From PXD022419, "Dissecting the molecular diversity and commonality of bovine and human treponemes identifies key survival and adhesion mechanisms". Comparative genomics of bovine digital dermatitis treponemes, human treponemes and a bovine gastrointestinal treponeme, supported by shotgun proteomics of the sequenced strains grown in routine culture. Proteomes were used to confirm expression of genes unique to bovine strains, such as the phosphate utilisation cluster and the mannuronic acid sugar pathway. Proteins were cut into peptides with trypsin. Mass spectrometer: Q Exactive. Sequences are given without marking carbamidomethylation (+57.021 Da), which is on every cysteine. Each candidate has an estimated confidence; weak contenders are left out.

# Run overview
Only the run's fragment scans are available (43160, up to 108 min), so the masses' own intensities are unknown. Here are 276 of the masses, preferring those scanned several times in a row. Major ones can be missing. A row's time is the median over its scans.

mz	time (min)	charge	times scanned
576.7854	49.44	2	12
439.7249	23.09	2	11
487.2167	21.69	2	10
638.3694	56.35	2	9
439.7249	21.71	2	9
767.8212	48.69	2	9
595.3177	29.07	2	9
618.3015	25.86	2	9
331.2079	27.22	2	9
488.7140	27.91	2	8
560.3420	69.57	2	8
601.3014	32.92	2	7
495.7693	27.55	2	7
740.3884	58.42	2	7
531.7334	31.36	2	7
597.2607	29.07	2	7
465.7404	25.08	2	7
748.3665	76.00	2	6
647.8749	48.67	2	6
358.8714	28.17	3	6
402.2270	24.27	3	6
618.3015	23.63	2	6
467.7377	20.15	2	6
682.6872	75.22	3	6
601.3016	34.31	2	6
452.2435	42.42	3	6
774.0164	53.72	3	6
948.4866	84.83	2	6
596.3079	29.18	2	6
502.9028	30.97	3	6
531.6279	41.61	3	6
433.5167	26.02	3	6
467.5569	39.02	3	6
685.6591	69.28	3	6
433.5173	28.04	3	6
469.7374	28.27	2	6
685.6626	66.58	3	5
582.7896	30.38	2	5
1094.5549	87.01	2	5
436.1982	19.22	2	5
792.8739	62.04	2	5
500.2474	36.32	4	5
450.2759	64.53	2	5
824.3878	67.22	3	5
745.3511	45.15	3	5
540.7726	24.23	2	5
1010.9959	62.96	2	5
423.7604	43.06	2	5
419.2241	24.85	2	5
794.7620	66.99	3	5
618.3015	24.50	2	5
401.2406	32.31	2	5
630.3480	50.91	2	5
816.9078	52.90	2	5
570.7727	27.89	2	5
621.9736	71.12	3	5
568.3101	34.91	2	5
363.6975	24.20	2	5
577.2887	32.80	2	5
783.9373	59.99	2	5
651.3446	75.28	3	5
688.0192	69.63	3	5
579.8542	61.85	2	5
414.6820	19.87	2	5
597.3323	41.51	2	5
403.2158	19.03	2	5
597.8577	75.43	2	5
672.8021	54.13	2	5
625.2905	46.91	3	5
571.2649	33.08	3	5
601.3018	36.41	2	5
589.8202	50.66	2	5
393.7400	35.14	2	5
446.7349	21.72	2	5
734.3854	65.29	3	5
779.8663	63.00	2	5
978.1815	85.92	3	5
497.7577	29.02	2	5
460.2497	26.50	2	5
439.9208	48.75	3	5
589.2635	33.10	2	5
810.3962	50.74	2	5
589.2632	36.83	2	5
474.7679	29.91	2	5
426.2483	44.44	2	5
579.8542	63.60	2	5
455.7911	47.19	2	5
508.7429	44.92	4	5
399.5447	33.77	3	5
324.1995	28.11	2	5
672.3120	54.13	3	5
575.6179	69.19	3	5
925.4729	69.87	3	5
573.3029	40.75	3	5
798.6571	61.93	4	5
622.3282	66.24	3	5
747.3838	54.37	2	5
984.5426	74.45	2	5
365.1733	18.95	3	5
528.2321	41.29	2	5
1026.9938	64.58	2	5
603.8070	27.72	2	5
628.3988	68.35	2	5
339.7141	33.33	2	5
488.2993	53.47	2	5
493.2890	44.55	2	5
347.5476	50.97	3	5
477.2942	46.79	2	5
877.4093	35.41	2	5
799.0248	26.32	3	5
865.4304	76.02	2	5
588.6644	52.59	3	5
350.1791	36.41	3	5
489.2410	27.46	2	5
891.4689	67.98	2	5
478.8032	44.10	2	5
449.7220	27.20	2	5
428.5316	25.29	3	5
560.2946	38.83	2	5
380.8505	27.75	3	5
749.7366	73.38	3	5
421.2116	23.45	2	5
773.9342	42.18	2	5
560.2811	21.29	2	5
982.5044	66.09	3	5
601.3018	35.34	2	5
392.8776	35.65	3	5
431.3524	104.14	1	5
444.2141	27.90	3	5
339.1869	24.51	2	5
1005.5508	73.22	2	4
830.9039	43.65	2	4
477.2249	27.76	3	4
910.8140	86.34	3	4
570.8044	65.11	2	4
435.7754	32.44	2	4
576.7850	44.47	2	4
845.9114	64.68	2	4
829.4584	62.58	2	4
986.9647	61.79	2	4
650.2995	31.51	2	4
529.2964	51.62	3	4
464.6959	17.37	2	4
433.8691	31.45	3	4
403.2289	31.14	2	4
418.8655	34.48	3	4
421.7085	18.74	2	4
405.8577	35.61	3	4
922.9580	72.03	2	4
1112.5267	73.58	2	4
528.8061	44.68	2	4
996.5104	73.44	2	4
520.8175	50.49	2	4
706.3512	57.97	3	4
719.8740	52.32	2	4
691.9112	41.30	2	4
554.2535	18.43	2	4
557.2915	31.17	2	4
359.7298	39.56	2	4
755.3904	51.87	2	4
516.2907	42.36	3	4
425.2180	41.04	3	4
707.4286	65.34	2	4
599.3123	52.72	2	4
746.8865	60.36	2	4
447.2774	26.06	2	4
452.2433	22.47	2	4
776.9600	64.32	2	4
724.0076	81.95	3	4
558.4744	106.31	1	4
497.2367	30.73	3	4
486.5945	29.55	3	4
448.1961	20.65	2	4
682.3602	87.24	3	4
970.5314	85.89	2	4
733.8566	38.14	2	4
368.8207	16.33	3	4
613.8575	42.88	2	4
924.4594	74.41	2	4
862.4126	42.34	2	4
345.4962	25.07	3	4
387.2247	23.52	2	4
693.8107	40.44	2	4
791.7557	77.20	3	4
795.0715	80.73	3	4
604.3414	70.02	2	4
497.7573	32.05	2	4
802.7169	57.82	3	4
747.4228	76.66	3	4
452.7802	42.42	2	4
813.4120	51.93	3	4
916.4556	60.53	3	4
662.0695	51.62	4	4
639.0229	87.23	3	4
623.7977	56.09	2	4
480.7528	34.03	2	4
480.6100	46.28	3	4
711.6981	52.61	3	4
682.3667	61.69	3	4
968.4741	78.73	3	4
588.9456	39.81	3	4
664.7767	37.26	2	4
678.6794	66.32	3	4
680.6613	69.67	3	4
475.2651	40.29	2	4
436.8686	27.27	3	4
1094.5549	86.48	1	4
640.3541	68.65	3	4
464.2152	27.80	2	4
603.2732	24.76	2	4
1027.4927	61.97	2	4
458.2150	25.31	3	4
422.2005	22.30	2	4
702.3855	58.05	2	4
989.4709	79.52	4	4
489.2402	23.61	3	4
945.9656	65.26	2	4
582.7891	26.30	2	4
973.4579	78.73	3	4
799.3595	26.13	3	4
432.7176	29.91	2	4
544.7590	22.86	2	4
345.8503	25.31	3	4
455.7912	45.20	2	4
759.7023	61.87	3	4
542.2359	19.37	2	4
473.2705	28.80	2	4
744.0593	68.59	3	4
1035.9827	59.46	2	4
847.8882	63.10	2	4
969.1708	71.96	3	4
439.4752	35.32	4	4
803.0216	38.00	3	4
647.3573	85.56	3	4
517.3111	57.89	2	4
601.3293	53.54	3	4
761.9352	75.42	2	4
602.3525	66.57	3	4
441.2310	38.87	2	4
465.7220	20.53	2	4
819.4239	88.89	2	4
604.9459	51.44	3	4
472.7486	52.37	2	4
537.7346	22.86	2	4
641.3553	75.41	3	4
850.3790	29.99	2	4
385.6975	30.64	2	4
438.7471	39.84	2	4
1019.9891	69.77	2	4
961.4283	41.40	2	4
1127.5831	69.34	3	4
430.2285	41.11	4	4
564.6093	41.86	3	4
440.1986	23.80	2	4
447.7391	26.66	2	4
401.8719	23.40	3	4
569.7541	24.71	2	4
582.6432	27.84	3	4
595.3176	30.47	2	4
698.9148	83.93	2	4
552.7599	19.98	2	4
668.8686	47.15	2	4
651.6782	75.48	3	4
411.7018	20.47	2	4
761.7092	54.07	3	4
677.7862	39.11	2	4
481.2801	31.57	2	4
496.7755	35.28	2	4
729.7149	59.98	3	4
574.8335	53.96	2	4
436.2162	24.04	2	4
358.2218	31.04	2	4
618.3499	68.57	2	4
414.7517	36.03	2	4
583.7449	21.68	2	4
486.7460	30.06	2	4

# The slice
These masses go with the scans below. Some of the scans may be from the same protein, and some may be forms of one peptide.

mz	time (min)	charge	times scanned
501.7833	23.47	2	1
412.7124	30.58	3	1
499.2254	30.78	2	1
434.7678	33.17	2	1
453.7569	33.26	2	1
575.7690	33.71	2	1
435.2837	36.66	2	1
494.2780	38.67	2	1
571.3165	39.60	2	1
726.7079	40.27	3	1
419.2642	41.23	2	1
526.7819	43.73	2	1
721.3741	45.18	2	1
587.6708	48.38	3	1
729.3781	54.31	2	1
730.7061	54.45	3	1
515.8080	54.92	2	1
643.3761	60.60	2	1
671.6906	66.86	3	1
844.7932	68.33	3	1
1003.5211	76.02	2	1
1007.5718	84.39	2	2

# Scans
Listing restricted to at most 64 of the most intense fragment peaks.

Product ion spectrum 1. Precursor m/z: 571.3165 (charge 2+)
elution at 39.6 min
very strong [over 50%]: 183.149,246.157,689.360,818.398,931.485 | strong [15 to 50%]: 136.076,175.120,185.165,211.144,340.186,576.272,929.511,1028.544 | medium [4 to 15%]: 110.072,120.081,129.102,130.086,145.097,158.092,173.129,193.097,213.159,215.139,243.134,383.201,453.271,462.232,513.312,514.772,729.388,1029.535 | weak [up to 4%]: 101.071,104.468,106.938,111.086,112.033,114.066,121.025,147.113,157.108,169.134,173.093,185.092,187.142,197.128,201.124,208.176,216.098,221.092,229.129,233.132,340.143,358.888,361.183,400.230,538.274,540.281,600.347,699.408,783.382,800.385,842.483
Interpretation: IPLELNTDAR
Est. probability: 0.99
Alternative assignments: n/a
Fragment ions: 175.120 [y1 +R] | 246.157 [y2 +A] | 361.183 [y3 +D] | 462.232 [y4 +T] | 576.272 [y5 +N] | 689.360 [y6 +L] | 818.398 [y7 +E] | 931.485 [y8 +L] | 1028.544 [y9 +P] | 514.772 [y9^2+] | 211.144 [b2 +IP] | 453.271 [b4 +LE] | 157.108 [y1-H2O] | 158.092 [y1-NH3] | 229.129 [y2-NH3] | 800.385 [y7-H2O] | 183.149 [a2] | 215.139 [int LE-CO] | 216.098 [int NT] | 243.134 [int LE] | 340.186 [int PLE]
Probable second peptide in the scan: VISISEIPQR, charge 2, m/z 571.33; its peaks: 213.159 [b2] | 400.230 [y3] | 513.312 [y4] | 729.388 [y6] | 929.511 [y8]

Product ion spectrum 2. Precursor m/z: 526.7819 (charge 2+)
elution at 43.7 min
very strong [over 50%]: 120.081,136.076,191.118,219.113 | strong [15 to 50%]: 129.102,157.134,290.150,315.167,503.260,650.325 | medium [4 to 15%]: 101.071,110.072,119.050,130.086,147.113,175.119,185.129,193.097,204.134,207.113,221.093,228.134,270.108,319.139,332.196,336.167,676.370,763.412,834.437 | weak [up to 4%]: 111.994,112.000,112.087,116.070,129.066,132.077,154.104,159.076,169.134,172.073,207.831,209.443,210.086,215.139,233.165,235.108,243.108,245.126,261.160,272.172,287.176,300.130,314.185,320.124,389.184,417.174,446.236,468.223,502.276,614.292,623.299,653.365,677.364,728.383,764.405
Interpretation: AFAIFGNQGK
Est. probability: 0.99
Alternative assignments: n/a
Fragment ions: 147.113 [y1 +K] | 204.134 [y2 +G] | 332.196 [y3 +Q] | 446.236 [y4 +N] | 503.260 [y5 +G] | 650.325 [y6 +F] | 763.412 [y7 +I] | 219.113 [b2 +AF] | 290.150 [b3 +A] | 129.102 [y1-H2O] | 130.086 [y1-NH3] | 314.185 [y3-H2O] | 315.167 [y3-NH3] | 191.118 [a2] | 157.134 [int AI-CO] | 172.073 [int GN] | 185.129 [int AI] | 233.165 [int IF-CO] | 243.108 [int NQ] | 261.160 [int IF] | 300.130 [int GNQ] | 319.139 [int FGN] | 101.071 [immonium Q] | 120.081 [immonium F]

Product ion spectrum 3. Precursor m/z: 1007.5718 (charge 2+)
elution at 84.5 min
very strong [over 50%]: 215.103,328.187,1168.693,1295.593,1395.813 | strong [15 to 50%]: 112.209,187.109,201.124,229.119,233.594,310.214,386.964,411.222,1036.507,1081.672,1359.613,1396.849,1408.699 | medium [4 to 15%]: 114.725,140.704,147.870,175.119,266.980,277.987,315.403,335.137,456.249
Interpretation: DLINYGGISPSLIQALLAR
Est. probability: 0.90
Alternative assignments: n/a
Fragment ions: 175.119 [y1 +R] | 1081.672 [y10] | 1168.693 [y11 +S] | 1395.813 [y14 +GGI] | 229.119 [b2 +DL] | 456.249 [b4 +IN] | 201.124 [a2] | 335.137 [int NYG]

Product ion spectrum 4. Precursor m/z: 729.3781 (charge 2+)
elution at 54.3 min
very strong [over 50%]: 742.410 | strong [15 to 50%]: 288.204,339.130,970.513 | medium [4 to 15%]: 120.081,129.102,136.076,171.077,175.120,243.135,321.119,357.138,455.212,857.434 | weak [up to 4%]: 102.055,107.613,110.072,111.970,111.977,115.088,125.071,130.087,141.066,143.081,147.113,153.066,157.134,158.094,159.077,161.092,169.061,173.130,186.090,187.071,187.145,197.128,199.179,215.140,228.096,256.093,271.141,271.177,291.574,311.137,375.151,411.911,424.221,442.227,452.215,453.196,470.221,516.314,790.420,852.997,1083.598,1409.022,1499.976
Interpretation: EGSTILDPELDLR
Est. probability: 0.99
Alternative assignments: n/a
Fragment ions: 175.120 [y1 +R] | 288.204 [y2 +L] | 516.314 [y4 +LD] | 742.410 [y6 +PE] | 857.434 [y7 +D] | 970.513 [y8 +L] | 1083.598 [y9 +I] | 187.071 [b2 +EG] | 375.151 [b4 +ST] | 158.094 [y1-NH3] | 271.177 [y2-NH3] | 169.061 [b2-H2O] | 256.093 [b3-H2O] | 357.138 [b4-H2O] | 470.221 [b5-H2O] | 102.055 [a1] | 159.077 [a2] | 187.145 [int TI-CO] | 197.128 [int TI-H2O] | 215.140 [int TI] | 243.135 [int EL] | 455.212 [int LDPE]

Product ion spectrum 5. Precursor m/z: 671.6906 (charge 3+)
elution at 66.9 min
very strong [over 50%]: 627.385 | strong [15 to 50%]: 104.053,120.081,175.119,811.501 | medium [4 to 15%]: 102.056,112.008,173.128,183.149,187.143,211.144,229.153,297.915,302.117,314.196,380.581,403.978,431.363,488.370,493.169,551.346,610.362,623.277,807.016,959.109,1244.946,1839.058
Interpretation: QDHEIFSMTLALPIIER
Est. probability: 0.90
Alternative assignments: n/a
Fragment ions: 175.119 [y1 +R] | 627.385 [y5] | 314.196 [y5^2+] | 811.501 [y7 +AL] | 623.277 [b5] | 610.362 [y5-NH3] | 493.169 [b4-NH3] | 183.149 [int LP-CO] | 211.144 [int LP] | 102.056 [immonium E] | 104.053 [immonium M] | 120.081 [immonium F]

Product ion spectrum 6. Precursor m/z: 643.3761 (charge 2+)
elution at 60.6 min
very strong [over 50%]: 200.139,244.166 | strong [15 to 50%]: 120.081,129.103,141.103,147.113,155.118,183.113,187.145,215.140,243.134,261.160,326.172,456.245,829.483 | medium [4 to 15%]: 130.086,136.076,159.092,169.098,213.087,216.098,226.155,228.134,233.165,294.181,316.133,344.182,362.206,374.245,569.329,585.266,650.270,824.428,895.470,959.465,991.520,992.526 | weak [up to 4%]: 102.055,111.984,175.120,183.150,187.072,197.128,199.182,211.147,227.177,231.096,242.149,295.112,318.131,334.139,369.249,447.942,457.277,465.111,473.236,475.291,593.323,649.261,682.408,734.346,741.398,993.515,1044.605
Interpretation: IETIFLLPDPK
Est. probability: 0.99
Alternative assignments: n/a
Fragment ions: 147.113 [y1 +K] | 244.166 [y2 +P] | 456.245 [y4 +PD] | 569.329 [y5 +L] | 682.408 [y6 +L] | 829.483 [y7 +F] | 243.134 [b2 +IE] | 344.182 [b3 +T] | 129.103 [y1-H2O] | 130.086 [y1-NH3] | 226.155 [y2-H2O] | 326.172 [b3-H2O] | 215.140 [a2] | 199.182 [int LL-CO] | 213.087 [int PD] | 227.177 [int LL] | 231.096 [int ET] | 233.165 [int IF-CO] | 261.160 [int IF] | 362.206 [int TIF] | 374.245 [int IFL] | 475.291 [int TIFL] | 102.055 [immonium E] | 120.081 [immonium F]

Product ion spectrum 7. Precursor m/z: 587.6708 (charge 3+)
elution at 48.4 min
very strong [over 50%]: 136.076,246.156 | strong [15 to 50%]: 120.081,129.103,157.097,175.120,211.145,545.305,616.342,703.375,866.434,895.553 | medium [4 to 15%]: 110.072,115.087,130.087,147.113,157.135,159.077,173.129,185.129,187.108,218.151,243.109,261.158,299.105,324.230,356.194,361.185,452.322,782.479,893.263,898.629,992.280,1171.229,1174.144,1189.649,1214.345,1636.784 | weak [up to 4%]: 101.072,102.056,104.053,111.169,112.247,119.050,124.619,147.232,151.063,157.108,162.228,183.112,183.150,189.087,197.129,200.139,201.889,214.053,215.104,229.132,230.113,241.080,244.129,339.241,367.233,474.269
Interpretation: VGSSIKPLIYSAAIDAR
Est. probability: 0.99
Alternative assignments: n/a
Fragment ions: 175.120 [y1 +R] | 246.156 [y2 +A] | 361.185 [y3 +D] | 474.269 [y4 +I] | 545.305 [y5 +A] | 616.342 [y6 +A] | 703.375 [y7 +S] | 866.434 [y8 +Y] | 1189.649 [y11 +PLI] | 157.097 [b2 +VG] | 244.129 [b3 +S] | 782.479 [b8] | 895.553 [b9 +I] | 157.108 [y1-H2O] | 229.132 [y2-NH3] | 129.103 [a2] | 157.135 [int AI-CO] | 159.077 [int SA] | 183.150 [int PL-CO] | 185.129 [int AI] | 211.145 [int PL] | 230.113 [int SAA] | 324.230 [int PLI] | 339.241 [int IKP] | 452.322 [int IKPL] | 136.076 [immonium Y]

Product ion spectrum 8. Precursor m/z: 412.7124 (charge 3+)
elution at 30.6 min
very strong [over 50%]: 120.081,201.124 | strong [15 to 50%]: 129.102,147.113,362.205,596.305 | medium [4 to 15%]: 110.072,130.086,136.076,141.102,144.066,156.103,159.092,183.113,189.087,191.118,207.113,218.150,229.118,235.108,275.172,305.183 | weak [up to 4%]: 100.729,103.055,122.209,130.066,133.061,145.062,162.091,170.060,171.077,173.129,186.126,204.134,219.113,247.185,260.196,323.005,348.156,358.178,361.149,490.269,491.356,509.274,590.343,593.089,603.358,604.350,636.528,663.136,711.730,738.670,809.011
Interpretation: unidentified

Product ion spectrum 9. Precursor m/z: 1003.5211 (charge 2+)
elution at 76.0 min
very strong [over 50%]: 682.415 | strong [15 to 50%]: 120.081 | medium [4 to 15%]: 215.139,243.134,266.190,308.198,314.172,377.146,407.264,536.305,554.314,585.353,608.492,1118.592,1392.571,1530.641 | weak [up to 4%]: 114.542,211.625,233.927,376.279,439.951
Interpretation: ELAFFGGDLSGMVPPLVEK
Est. probability: 0.60
Alternative assignments: n/a
Fragment ions: 585.353 [y5] | 682.415 [y6 +P] | 243.134 [b2 +EL] | 314.172 [b3 +A] | 215.139 [a2] | 308.198 [int PPL] | 377.146 [int FGGD] | 407.264 [int VPPL] | 536.305 [int PPLVE] | 120.081 [immonium F]

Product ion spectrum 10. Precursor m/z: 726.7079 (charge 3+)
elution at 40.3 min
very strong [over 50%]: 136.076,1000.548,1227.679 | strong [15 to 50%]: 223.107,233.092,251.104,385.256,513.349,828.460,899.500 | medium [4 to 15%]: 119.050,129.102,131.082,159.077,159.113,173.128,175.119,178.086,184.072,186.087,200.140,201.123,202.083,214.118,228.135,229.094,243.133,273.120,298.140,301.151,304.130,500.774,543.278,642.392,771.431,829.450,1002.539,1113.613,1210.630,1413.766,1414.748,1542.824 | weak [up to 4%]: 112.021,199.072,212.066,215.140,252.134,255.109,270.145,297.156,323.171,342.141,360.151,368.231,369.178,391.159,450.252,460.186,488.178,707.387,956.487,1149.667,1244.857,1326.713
Interpretation: YSANSIESVNITAGEEKPIR
Est. probability: 0.99
Alternative assignments: n/a
Fragment ions: 175.119 [y1 +R] | 385.256 [y3 +PI] | 513.349 [y4 +K] | 642.392 [y5 +E] | 771.431 [y6 +E] | 828.460 [y7 +G] | 899.500 [y8 +A] | 450.252 [y8^2+] | 1000.548 [y9 +T] | 500.774 [y9^2+] | 1113.613 [y10 +I] | 1227.679 [y11 +N] | 1326.713 [y12 +V] | 1413.766 [y13 +S] | 707.387 [y13^2+] | 1542.824 [y14 +E] | 251.104 [b2 +YS] | 368.231 [y3-NH3] | 1210.630 [y11-NH3] | 233.092 [b2-H2O] | 304.130 [b3-H2O] | 223.107 [a2] | 131.082 [int SA-CO] | 159.077 [int SA] | 173.128 [int SI-CO] | 184.072 [int NS-H2O] | 186.087 [int AN] | 200.140 [int NI-CO] | 201.123 [int SI] | 202.083 [int NS] | 214.118 [int VN] | 215.140 [int IT] | 228.135 [int NI] | 243.133 [int IE] | 255.109 [int SAN-H2O] | 273.120 [int SAN] | 301.151 [int SVN] | 360.151 [int SANS] | 136.076 [immonium Y]

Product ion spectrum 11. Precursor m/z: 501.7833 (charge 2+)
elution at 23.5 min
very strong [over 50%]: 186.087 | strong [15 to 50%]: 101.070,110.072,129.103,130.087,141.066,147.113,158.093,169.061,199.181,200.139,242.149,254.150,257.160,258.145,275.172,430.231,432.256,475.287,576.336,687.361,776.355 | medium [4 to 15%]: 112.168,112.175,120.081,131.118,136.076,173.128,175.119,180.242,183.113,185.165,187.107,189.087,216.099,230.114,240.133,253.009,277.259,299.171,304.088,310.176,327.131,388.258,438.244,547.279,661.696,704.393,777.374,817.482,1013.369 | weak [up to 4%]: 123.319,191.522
Interpretation: ANIQTSLQK
Est. probability: 0.99
Alternative assignments: n/a
Fragment ions: 147.113 [y1 +K] | 275.172 [y2 +Q] | 388.258 [y3 +L] | 475.287 [y4 +S] | 576.336 [y5 +T] | 704.393 [y6 +Q] | 817.482 [y7 +I] | 186.087 [b2 +AN] | 299.171 [b3 +I] | 129.103 [y1-H2O] | 130.087 [y1-NH3] | 257.160 [y2-H2O] | 258.145 [y2-NH3] | 687.361 [y6-NH3] | 169.061 [b2-NH3] | 158.093 [a2] | 189.087 [int TS] | 230.114 [int QT] | 242.149 [int IQ] | 430.231 [int IQTS] | 101.070 [immonium Q]

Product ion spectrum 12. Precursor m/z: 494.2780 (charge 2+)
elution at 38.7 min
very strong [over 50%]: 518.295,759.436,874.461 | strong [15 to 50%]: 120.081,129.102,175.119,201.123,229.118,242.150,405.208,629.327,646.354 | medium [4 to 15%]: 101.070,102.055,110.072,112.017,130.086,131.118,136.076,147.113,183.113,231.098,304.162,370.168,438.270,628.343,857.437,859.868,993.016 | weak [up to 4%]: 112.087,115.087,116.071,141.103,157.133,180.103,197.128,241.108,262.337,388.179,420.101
Interpretation: IDLQLTER
Est. probability: 0.99
Alternative assignments: n/a
Fragment ions: 175.119 [y1 +R] | 304.162 [y2 +E] | 405.208 [y3 +T] | 518.295 [y4 +L] | 646.354 [y5 +Q] | 759.436 [y6 +L] | 874.461 [y7 +D] | 229.118 [b2 +ID] | 388.179 [y3-NH3] | 628.343 [y5-H2O] | 629.327 [y5-NH3] | 857.437 [y7-NH3] | 201.123 [a2] | 231.098 [int TE] | 242.150 [int LQ] | 101.070 [immonium Q] | 102.055 [immonium E] | 112.087 [immonium R-NH3]

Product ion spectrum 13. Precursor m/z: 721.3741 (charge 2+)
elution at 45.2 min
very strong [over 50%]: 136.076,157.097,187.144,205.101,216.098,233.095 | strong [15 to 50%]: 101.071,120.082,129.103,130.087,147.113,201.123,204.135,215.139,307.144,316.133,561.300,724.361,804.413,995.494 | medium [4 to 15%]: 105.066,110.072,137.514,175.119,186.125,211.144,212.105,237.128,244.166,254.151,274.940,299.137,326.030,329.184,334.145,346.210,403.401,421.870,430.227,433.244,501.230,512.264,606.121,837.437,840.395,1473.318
Interpretation: TMTLGTLYGASAAGK
Est. probability: 0.99
Alternative assignments: n/a
Fragment ions: 147.113 [y1 +K] | 204.135 [y2 +G] | 346.210 [y4 +AA] | 433.244 [y5 +S] | 561.300 [y7 +GA] | 724.361 [y8 +Y] | 837.437 [y9 +L] | 233.095 [b2 +TM] | 334.145 [b3 +T] | 129.103 [y1-H2O] | 130.087 [y1-NH3] | 186.125 [y2-H2O] | 329.184 [y4-NH3] | 316.133 [b3-H2O] | 205.101 [a2] | 187.144 [int TL-CO] | 215.139 [int TL] | 216.098 [int GAS] | 136.076 [immonium Y]

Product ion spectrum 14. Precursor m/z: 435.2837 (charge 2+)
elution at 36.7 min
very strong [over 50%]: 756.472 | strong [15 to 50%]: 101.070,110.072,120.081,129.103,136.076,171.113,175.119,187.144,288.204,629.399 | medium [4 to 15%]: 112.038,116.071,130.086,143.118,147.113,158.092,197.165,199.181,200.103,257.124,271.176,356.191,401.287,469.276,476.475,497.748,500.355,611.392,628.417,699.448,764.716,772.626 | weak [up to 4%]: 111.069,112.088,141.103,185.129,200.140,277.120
Interpretation: IGAQVLIR
Est. probability: 0.99
Alternative assignments: n/a
Fragment ions: 175.119 [y1 +R] | 288.204 [y2 +I] | 401.287 [y3 +L] | 500.355 [y4 +V] | 628.417 [y5 +Q] | 699.448 [y6 +A] | 756.472 [y7 +G] | 171.113 [b2 +IG] | 469.276 [b5 +AQV] | 158.092 [y1-NH3] | 271.176 [y2-NH3] | 611.392 [y5-NH3] | 143.118 [a2] | 200.103 [int AQ] | 257.124 [int GAQ] | 356.191 [int GAQV] | 101.070 [immonium Q] | 112.088 [immonium R-NH3]

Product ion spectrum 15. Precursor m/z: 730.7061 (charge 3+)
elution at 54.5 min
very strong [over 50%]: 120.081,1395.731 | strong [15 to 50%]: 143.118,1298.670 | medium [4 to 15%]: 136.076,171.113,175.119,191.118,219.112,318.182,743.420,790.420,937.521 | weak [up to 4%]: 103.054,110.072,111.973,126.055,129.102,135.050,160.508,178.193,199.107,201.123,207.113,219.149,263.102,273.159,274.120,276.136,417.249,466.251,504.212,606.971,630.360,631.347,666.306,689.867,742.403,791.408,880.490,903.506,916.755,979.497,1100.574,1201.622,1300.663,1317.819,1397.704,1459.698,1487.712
Interpretation: AVFAGSFDPPTYGHLNVIER
Est. probability: 0.99
Alternative assignments: n/a
Fragment ions: 175.119 [y1 +R] | 417.249 [y3 +IE] | 630.360 [y5 +NV] | 880.490 [y7 +HL] | 937.521 [y8 +G] | 1100.574 [y9 +Y] | 1201.622 [y10 +T] | 1298.670 [y11 +P] | 1395.731 [y12 +P] | 171.113 [b2 +AV] | 318.182 [b3 +F] | 689.867 [y12-NH3^2+] | 143.118 [a2] | 191.118 [int FA-CO] | 199.107 [int PT] | 219.112 [int FA] | 263.102 [int FD] | 276.136 [int FAG] | 110.072 [immonium H] | 120.081 [immonium F] | 136.076 [immonium Y]

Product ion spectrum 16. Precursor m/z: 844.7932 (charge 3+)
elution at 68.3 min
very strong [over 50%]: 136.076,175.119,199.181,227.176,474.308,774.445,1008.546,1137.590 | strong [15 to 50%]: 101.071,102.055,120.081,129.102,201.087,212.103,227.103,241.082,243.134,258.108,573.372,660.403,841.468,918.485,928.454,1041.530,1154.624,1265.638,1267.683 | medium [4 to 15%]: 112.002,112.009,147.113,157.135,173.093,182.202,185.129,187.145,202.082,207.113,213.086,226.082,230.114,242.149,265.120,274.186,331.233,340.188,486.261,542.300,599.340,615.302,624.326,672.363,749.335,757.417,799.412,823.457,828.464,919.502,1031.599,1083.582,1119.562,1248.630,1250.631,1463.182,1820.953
Interpretation: ILIEDKEIEALQEYANSVSIVR
Est. probability: 0.99
Alternative assignments: n/a
Fragment ions: 175.119 [y1 +R] | 274.186 [y2 +V] | 474.308 [y4 +SI] | 573.372 [y5 +V] | 660.403 [y6 +S] | 774.445 [y7 +N] | 1008.546 [y9 +YA] | 1137.590 [y10 +E] | 1265.638 [y11 +Q] | 1820.953 [y16] | 227.176 [b2 +IL] | 841.468 [b7] | 1083.582 [b9 +IE] | 542.300 [b9^2+] | 1154.624 [b10 +A] | 757.417 [y7-NH3] | 828.464 [y8-NH3] | 1248.630 [y11-NH3] | 624.326 [y11-H2O^2+] | 823.457 [b7-H2O] | 199.181 [a2] | 157.135 [int AL-CO] | 173.093 [int EA-CO] | 185.129 [int AL] | 201.087 [int EA] | 202.082 [int NS] | 230.114 [int QE-CO] | 242.149 [int LQ] | 243.134 [int IE] | 258.108 [int QE] | 101.071 [immonium Q] | 102.055 [immonium E] | 136.076 [immonium Y]

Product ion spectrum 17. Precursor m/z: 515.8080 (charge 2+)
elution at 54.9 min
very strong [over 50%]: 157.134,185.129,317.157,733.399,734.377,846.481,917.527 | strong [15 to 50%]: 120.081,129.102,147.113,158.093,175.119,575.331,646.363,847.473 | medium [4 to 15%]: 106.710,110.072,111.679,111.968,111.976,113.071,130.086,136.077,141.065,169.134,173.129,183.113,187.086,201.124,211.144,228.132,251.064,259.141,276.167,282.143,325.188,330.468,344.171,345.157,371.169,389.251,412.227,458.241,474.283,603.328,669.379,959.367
Interpretation: IALSAWLTR
Est. probability: 0.99
Alternative assignments: n/a
Fragment ions: 175.119 [y1 +R] | 276.167 [y2 +T] | 389.251 [y3 +L] | 575.331 [y4 +W] | 646.363 [y5 +A] | 733.399 [y6 +S] | 846.481 [y7 +L] | 917.527 [y8 +A] | 185.129 [b2 +IA] | 158.093 [y1-NH3] | 259.141 [y2-NH3] | 157.134 [a2] | 173.129 [int LS-CO] | 183.113 [int LS-H2O] | 201.124 [int LS] | 345.157 [int SAW] | 458.241 [int LSAW]

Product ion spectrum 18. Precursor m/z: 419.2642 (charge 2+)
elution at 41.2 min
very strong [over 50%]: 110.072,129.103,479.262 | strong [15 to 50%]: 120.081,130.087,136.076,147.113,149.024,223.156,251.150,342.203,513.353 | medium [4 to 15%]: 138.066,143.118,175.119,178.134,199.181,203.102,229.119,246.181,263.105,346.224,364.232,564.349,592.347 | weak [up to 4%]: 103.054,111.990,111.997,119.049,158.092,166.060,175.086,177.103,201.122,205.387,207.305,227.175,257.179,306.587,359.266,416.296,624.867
Interpretation: HLLDLVK
Est. probability: 0.98
Alternative assignments: n/a
Fragment ions: 147.113 [y1 +K] | 246.181 [y2 +V] | 359.266 [y3 +L] | 251.150 [b2 +HL] | 364.232 [b3 +L] | 479.262 [b4 +D] | 592.347 [b5 +L] | 129.103 [y1-H2O] | 130.087 [y1-NH3] | 346.224 [b3-H2O] | 223.156 [a2] | 564.349 [a5] | 199.181 [int LL-CO] | 201.122 [int LD-CO] | 227.175 [int LL] | 229.119 [int LD] | 342.203 [int LLD] | 110.072 [immonium H]

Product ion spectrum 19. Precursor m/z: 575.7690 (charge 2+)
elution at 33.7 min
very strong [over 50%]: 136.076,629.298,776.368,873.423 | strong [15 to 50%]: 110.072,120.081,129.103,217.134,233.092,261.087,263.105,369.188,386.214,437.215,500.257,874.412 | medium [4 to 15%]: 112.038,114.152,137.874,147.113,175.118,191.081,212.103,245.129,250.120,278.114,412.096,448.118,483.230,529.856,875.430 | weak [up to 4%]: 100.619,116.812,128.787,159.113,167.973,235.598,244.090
Interpretation: YNPFENPNR
Est. probability: 0.99
Alternative assignments: n/a
Fragment ions: 175.118 [y1 +R] | 386.214 [y3 +PN] | 500.257 [y4 +N] | 629.298 [y5 +E] | 776.368 [y6 +F] | 873.423 [y7 +P] | 437.215 [y7^2+] | 278.114 [b2 +YN] | 369.188 [y3-NH3] | 483.230 [y4-NH3] | 261.087 [b2-NH3] | 250.120 [a2] | 212.103 [int NP] | 217.134 [int PF-CO] | 245.129 [int PF] | 120.081 [immonium F] | 136.076 [immonium Y]

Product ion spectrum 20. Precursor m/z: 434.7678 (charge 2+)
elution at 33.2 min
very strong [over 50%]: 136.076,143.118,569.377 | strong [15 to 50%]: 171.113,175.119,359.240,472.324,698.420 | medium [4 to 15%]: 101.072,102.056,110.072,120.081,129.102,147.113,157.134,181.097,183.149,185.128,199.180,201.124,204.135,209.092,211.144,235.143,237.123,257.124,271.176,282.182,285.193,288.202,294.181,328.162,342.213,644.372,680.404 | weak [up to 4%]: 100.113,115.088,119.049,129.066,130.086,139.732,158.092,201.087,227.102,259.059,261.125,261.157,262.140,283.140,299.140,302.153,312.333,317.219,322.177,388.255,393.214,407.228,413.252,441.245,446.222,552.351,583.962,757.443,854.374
Interpretation: AVEPIAIR
Est. probability: 0.99
Alternative assignments: n/a
Fragment ions: 175.119 [y1 +R] | 288.202 [y2 +I] | 359.240 [y3 +A] | 472.324 [y4 +I] | 569.377 [y5 +P] | 285.193 [y5^2+] | 698.420 [y6 +E] | 171.113 [b2 +AV] | 158.092 [y1-NH3] | 271.176 [y2-NH3] | 342.213 [y3-NH3] | 552.351 [y5-NH3] | 680.404 [y6-H2O] | 143.118 [a2] | 157.134 [int IA-CO] | 183.149 [int PI-CO] | 185.128 [int IA] | 209.092 [int EP-H2O] | 211.144 [int PI] | 227.102 [int EP] | 282.182 [int PIA] | 102.056 [immonium E]

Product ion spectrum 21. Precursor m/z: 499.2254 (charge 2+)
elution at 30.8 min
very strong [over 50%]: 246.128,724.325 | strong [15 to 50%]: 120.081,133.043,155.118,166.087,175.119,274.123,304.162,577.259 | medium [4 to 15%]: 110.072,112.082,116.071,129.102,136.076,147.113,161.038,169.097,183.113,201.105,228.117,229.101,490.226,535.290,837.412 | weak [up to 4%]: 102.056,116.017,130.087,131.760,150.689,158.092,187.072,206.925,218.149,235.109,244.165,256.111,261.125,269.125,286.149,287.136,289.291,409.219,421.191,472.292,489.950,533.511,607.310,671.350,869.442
Interpretation: CLFSGEER
Est. probability: 0.99
Alternative assignments: n/a
Fragment ions: 175.119 [y1 +R] | 304.162 [y2 +E] | 490.226 [y4 +GE] | 577.259 [y5 +S] | 724.325 [y6 +F] | 837.412 [y7 +L] | 274.123 [b2 +CL] | 421.191 [b3 +F] | 158.092 [y1-NH3] | 286.149 [y2-H2O] | 287.136 [y2-NH3] | 256.111 [b2-H2O] | 133.043 [a1] | 246.128 [a2] | 187.072 [int GE] | 235.109 [int FS] | 102.056 [immonium E] | 120.081 [immonium F]

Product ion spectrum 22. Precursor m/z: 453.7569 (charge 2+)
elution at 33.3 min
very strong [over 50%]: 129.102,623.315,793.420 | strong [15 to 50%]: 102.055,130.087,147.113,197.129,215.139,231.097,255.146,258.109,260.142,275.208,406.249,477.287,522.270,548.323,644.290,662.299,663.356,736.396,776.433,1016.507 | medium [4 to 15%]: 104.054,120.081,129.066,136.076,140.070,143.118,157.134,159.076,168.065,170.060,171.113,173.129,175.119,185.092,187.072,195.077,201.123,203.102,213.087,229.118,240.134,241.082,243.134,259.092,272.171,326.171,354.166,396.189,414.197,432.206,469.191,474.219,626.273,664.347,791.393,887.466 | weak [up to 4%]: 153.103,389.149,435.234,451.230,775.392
Interpretation: LGITSYPR
Est. probability: 0.99
Alternative assignments: n/a
Fragment ions: 175.119 [y1 +R] | 272.171 [y2 +P] | 435.234 [y3 +Y] | 522.270 [y4 +S] | 623.315 [y5 +T] | 736.396 [y6 +I] | 793.420 [y7 +G] | 171.113 [b2 +LG] | 255.146 [y2-NH3] | 153.103 [b2-H2O] | 143.118 [a2] | 136.076 [immonium Y]

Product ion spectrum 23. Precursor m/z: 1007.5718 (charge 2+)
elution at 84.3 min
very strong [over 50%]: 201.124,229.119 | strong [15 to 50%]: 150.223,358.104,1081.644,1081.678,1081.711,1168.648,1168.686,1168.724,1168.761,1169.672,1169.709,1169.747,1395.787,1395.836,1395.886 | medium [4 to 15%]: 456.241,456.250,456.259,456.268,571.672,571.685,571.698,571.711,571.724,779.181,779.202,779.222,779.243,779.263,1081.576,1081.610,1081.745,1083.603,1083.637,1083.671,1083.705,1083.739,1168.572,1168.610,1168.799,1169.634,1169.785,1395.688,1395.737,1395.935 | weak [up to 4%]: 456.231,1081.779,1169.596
Same precursor as scan 3 and at about the same time. Shared peaks include that scan's b2, b4, y10 and y14.
Interpretation: DLINYGGISPSLIQALLAR
Est. probability: 0.90
Alternative assignments: n/a
Fragment ions: 1081.678 [y10] | 1168.724 [y11 +S] | 1395.836 [y14 +GGI] | 229.119 [b2 +DL] | 456.250 [b4 +IN] | 201.124 [a2]

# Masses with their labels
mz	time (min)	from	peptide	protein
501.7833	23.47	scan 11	ANIQTSLQK	Metal dependent phosphohydrolase (S5ZMV1)
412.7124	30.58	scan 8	not assigned	-
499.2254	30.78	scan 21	CLFSGEER	coaD
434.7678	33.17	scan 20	AVEPIAIR	peptidoglycan glycosyltransferase (S5ZWE5)
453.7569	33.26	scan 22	LGITSYPR	Metal dependent phosphohydrolase (S5ZMV1)
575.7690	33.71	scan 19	YNPFENPNR	peptidoglycan glycosyltransferase (S5ZWE5)
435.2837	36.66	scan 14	IGAQVLIR	coaD
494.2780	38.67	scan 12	IDLQLTER	coaD
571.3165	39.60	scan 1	IPLELNTDAR	Metal dependent phosphohydrolase (S5ZMV1)
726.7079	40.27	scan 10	YSANSIESVNITAGEEKPIR	Metal dependent phosphohydrolase (S5ZMV1)
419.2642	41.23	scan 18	HLLDLVK	Metal dependent phosphohydrolase (S5ZMV1)
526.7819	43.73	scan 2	AFAIFGNQGK	peptidoglycan glycosyltransferase (S5ZWE5)
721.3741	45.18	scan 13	TMTLGTLYGASAAGK	peptidoglycan glycosyltransferase (S5ZWE5)
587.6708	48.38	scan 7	VGSSIKPLIYSAAIDAR	peptidoglycan glycosyltransferase (S5ZWE5)
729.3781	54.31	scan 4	EGSTILDPELDLR	peptidoglycan glycosyltransferase (S5ZWE5)
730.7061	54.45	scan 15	AVFAGSFDPPTYGHLNVIER	coaD
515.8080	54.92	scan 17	IALSAWLTR	peptidoglycan glycosyltransferase (S5ZWE5)
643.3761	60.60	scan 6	IETIFLLPDPK	coaD
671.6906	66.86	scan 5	QDHEIFSMTLALPIIER	Metal dependent phosphohydrolase (S5ZMV1)
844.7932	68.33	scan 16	ILIEDKEIEALQEYANSVSIVR	Metal dependent phosphohydrolase (S5ZMV1)
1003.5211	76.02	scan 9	ELAFFGGDLSGMVPPLVEK (uncertain)	coaD, if the peptide is right
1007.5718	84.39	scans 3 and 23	DLINYGGISPSLIQALLAR	peptidoglycan glycosyltransferase (S5ZWE5)

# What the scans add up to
- Scans 1, 5, 10, 11, 16, 18 and 22: 7 peptides of Metal dependent phosphohydrolase (TPE_1432, S5ZMV1, Treponema pedis). These scans cover residues 12-18, 29-50, 78-86, 115-131, 136-143, 187-196 and 203-222 of its 268 residues.
- Scans 2, 3, 4, 7, 13, 17, 19, 20 and 23: 8 peptides of peptidoglycan glycosyltransferase (TPE_2231, S5ZWE5, Treponema pedis). These scans cover residues 80-98, 222-230, 269-277, 460-476, 579-596, 602-614 and 642-656 of its 867 residues.
- Scans 6, 12, 14, 15 and 21: 5 peptides of Phosphopantetheine adenylyltransferase (coaD, S6A510, Treponema pedis). These scans cover residues 4-23, 43-50, 80-87, 112-122 and 157-164 of its 164 residues. Scan 9 may belong here too.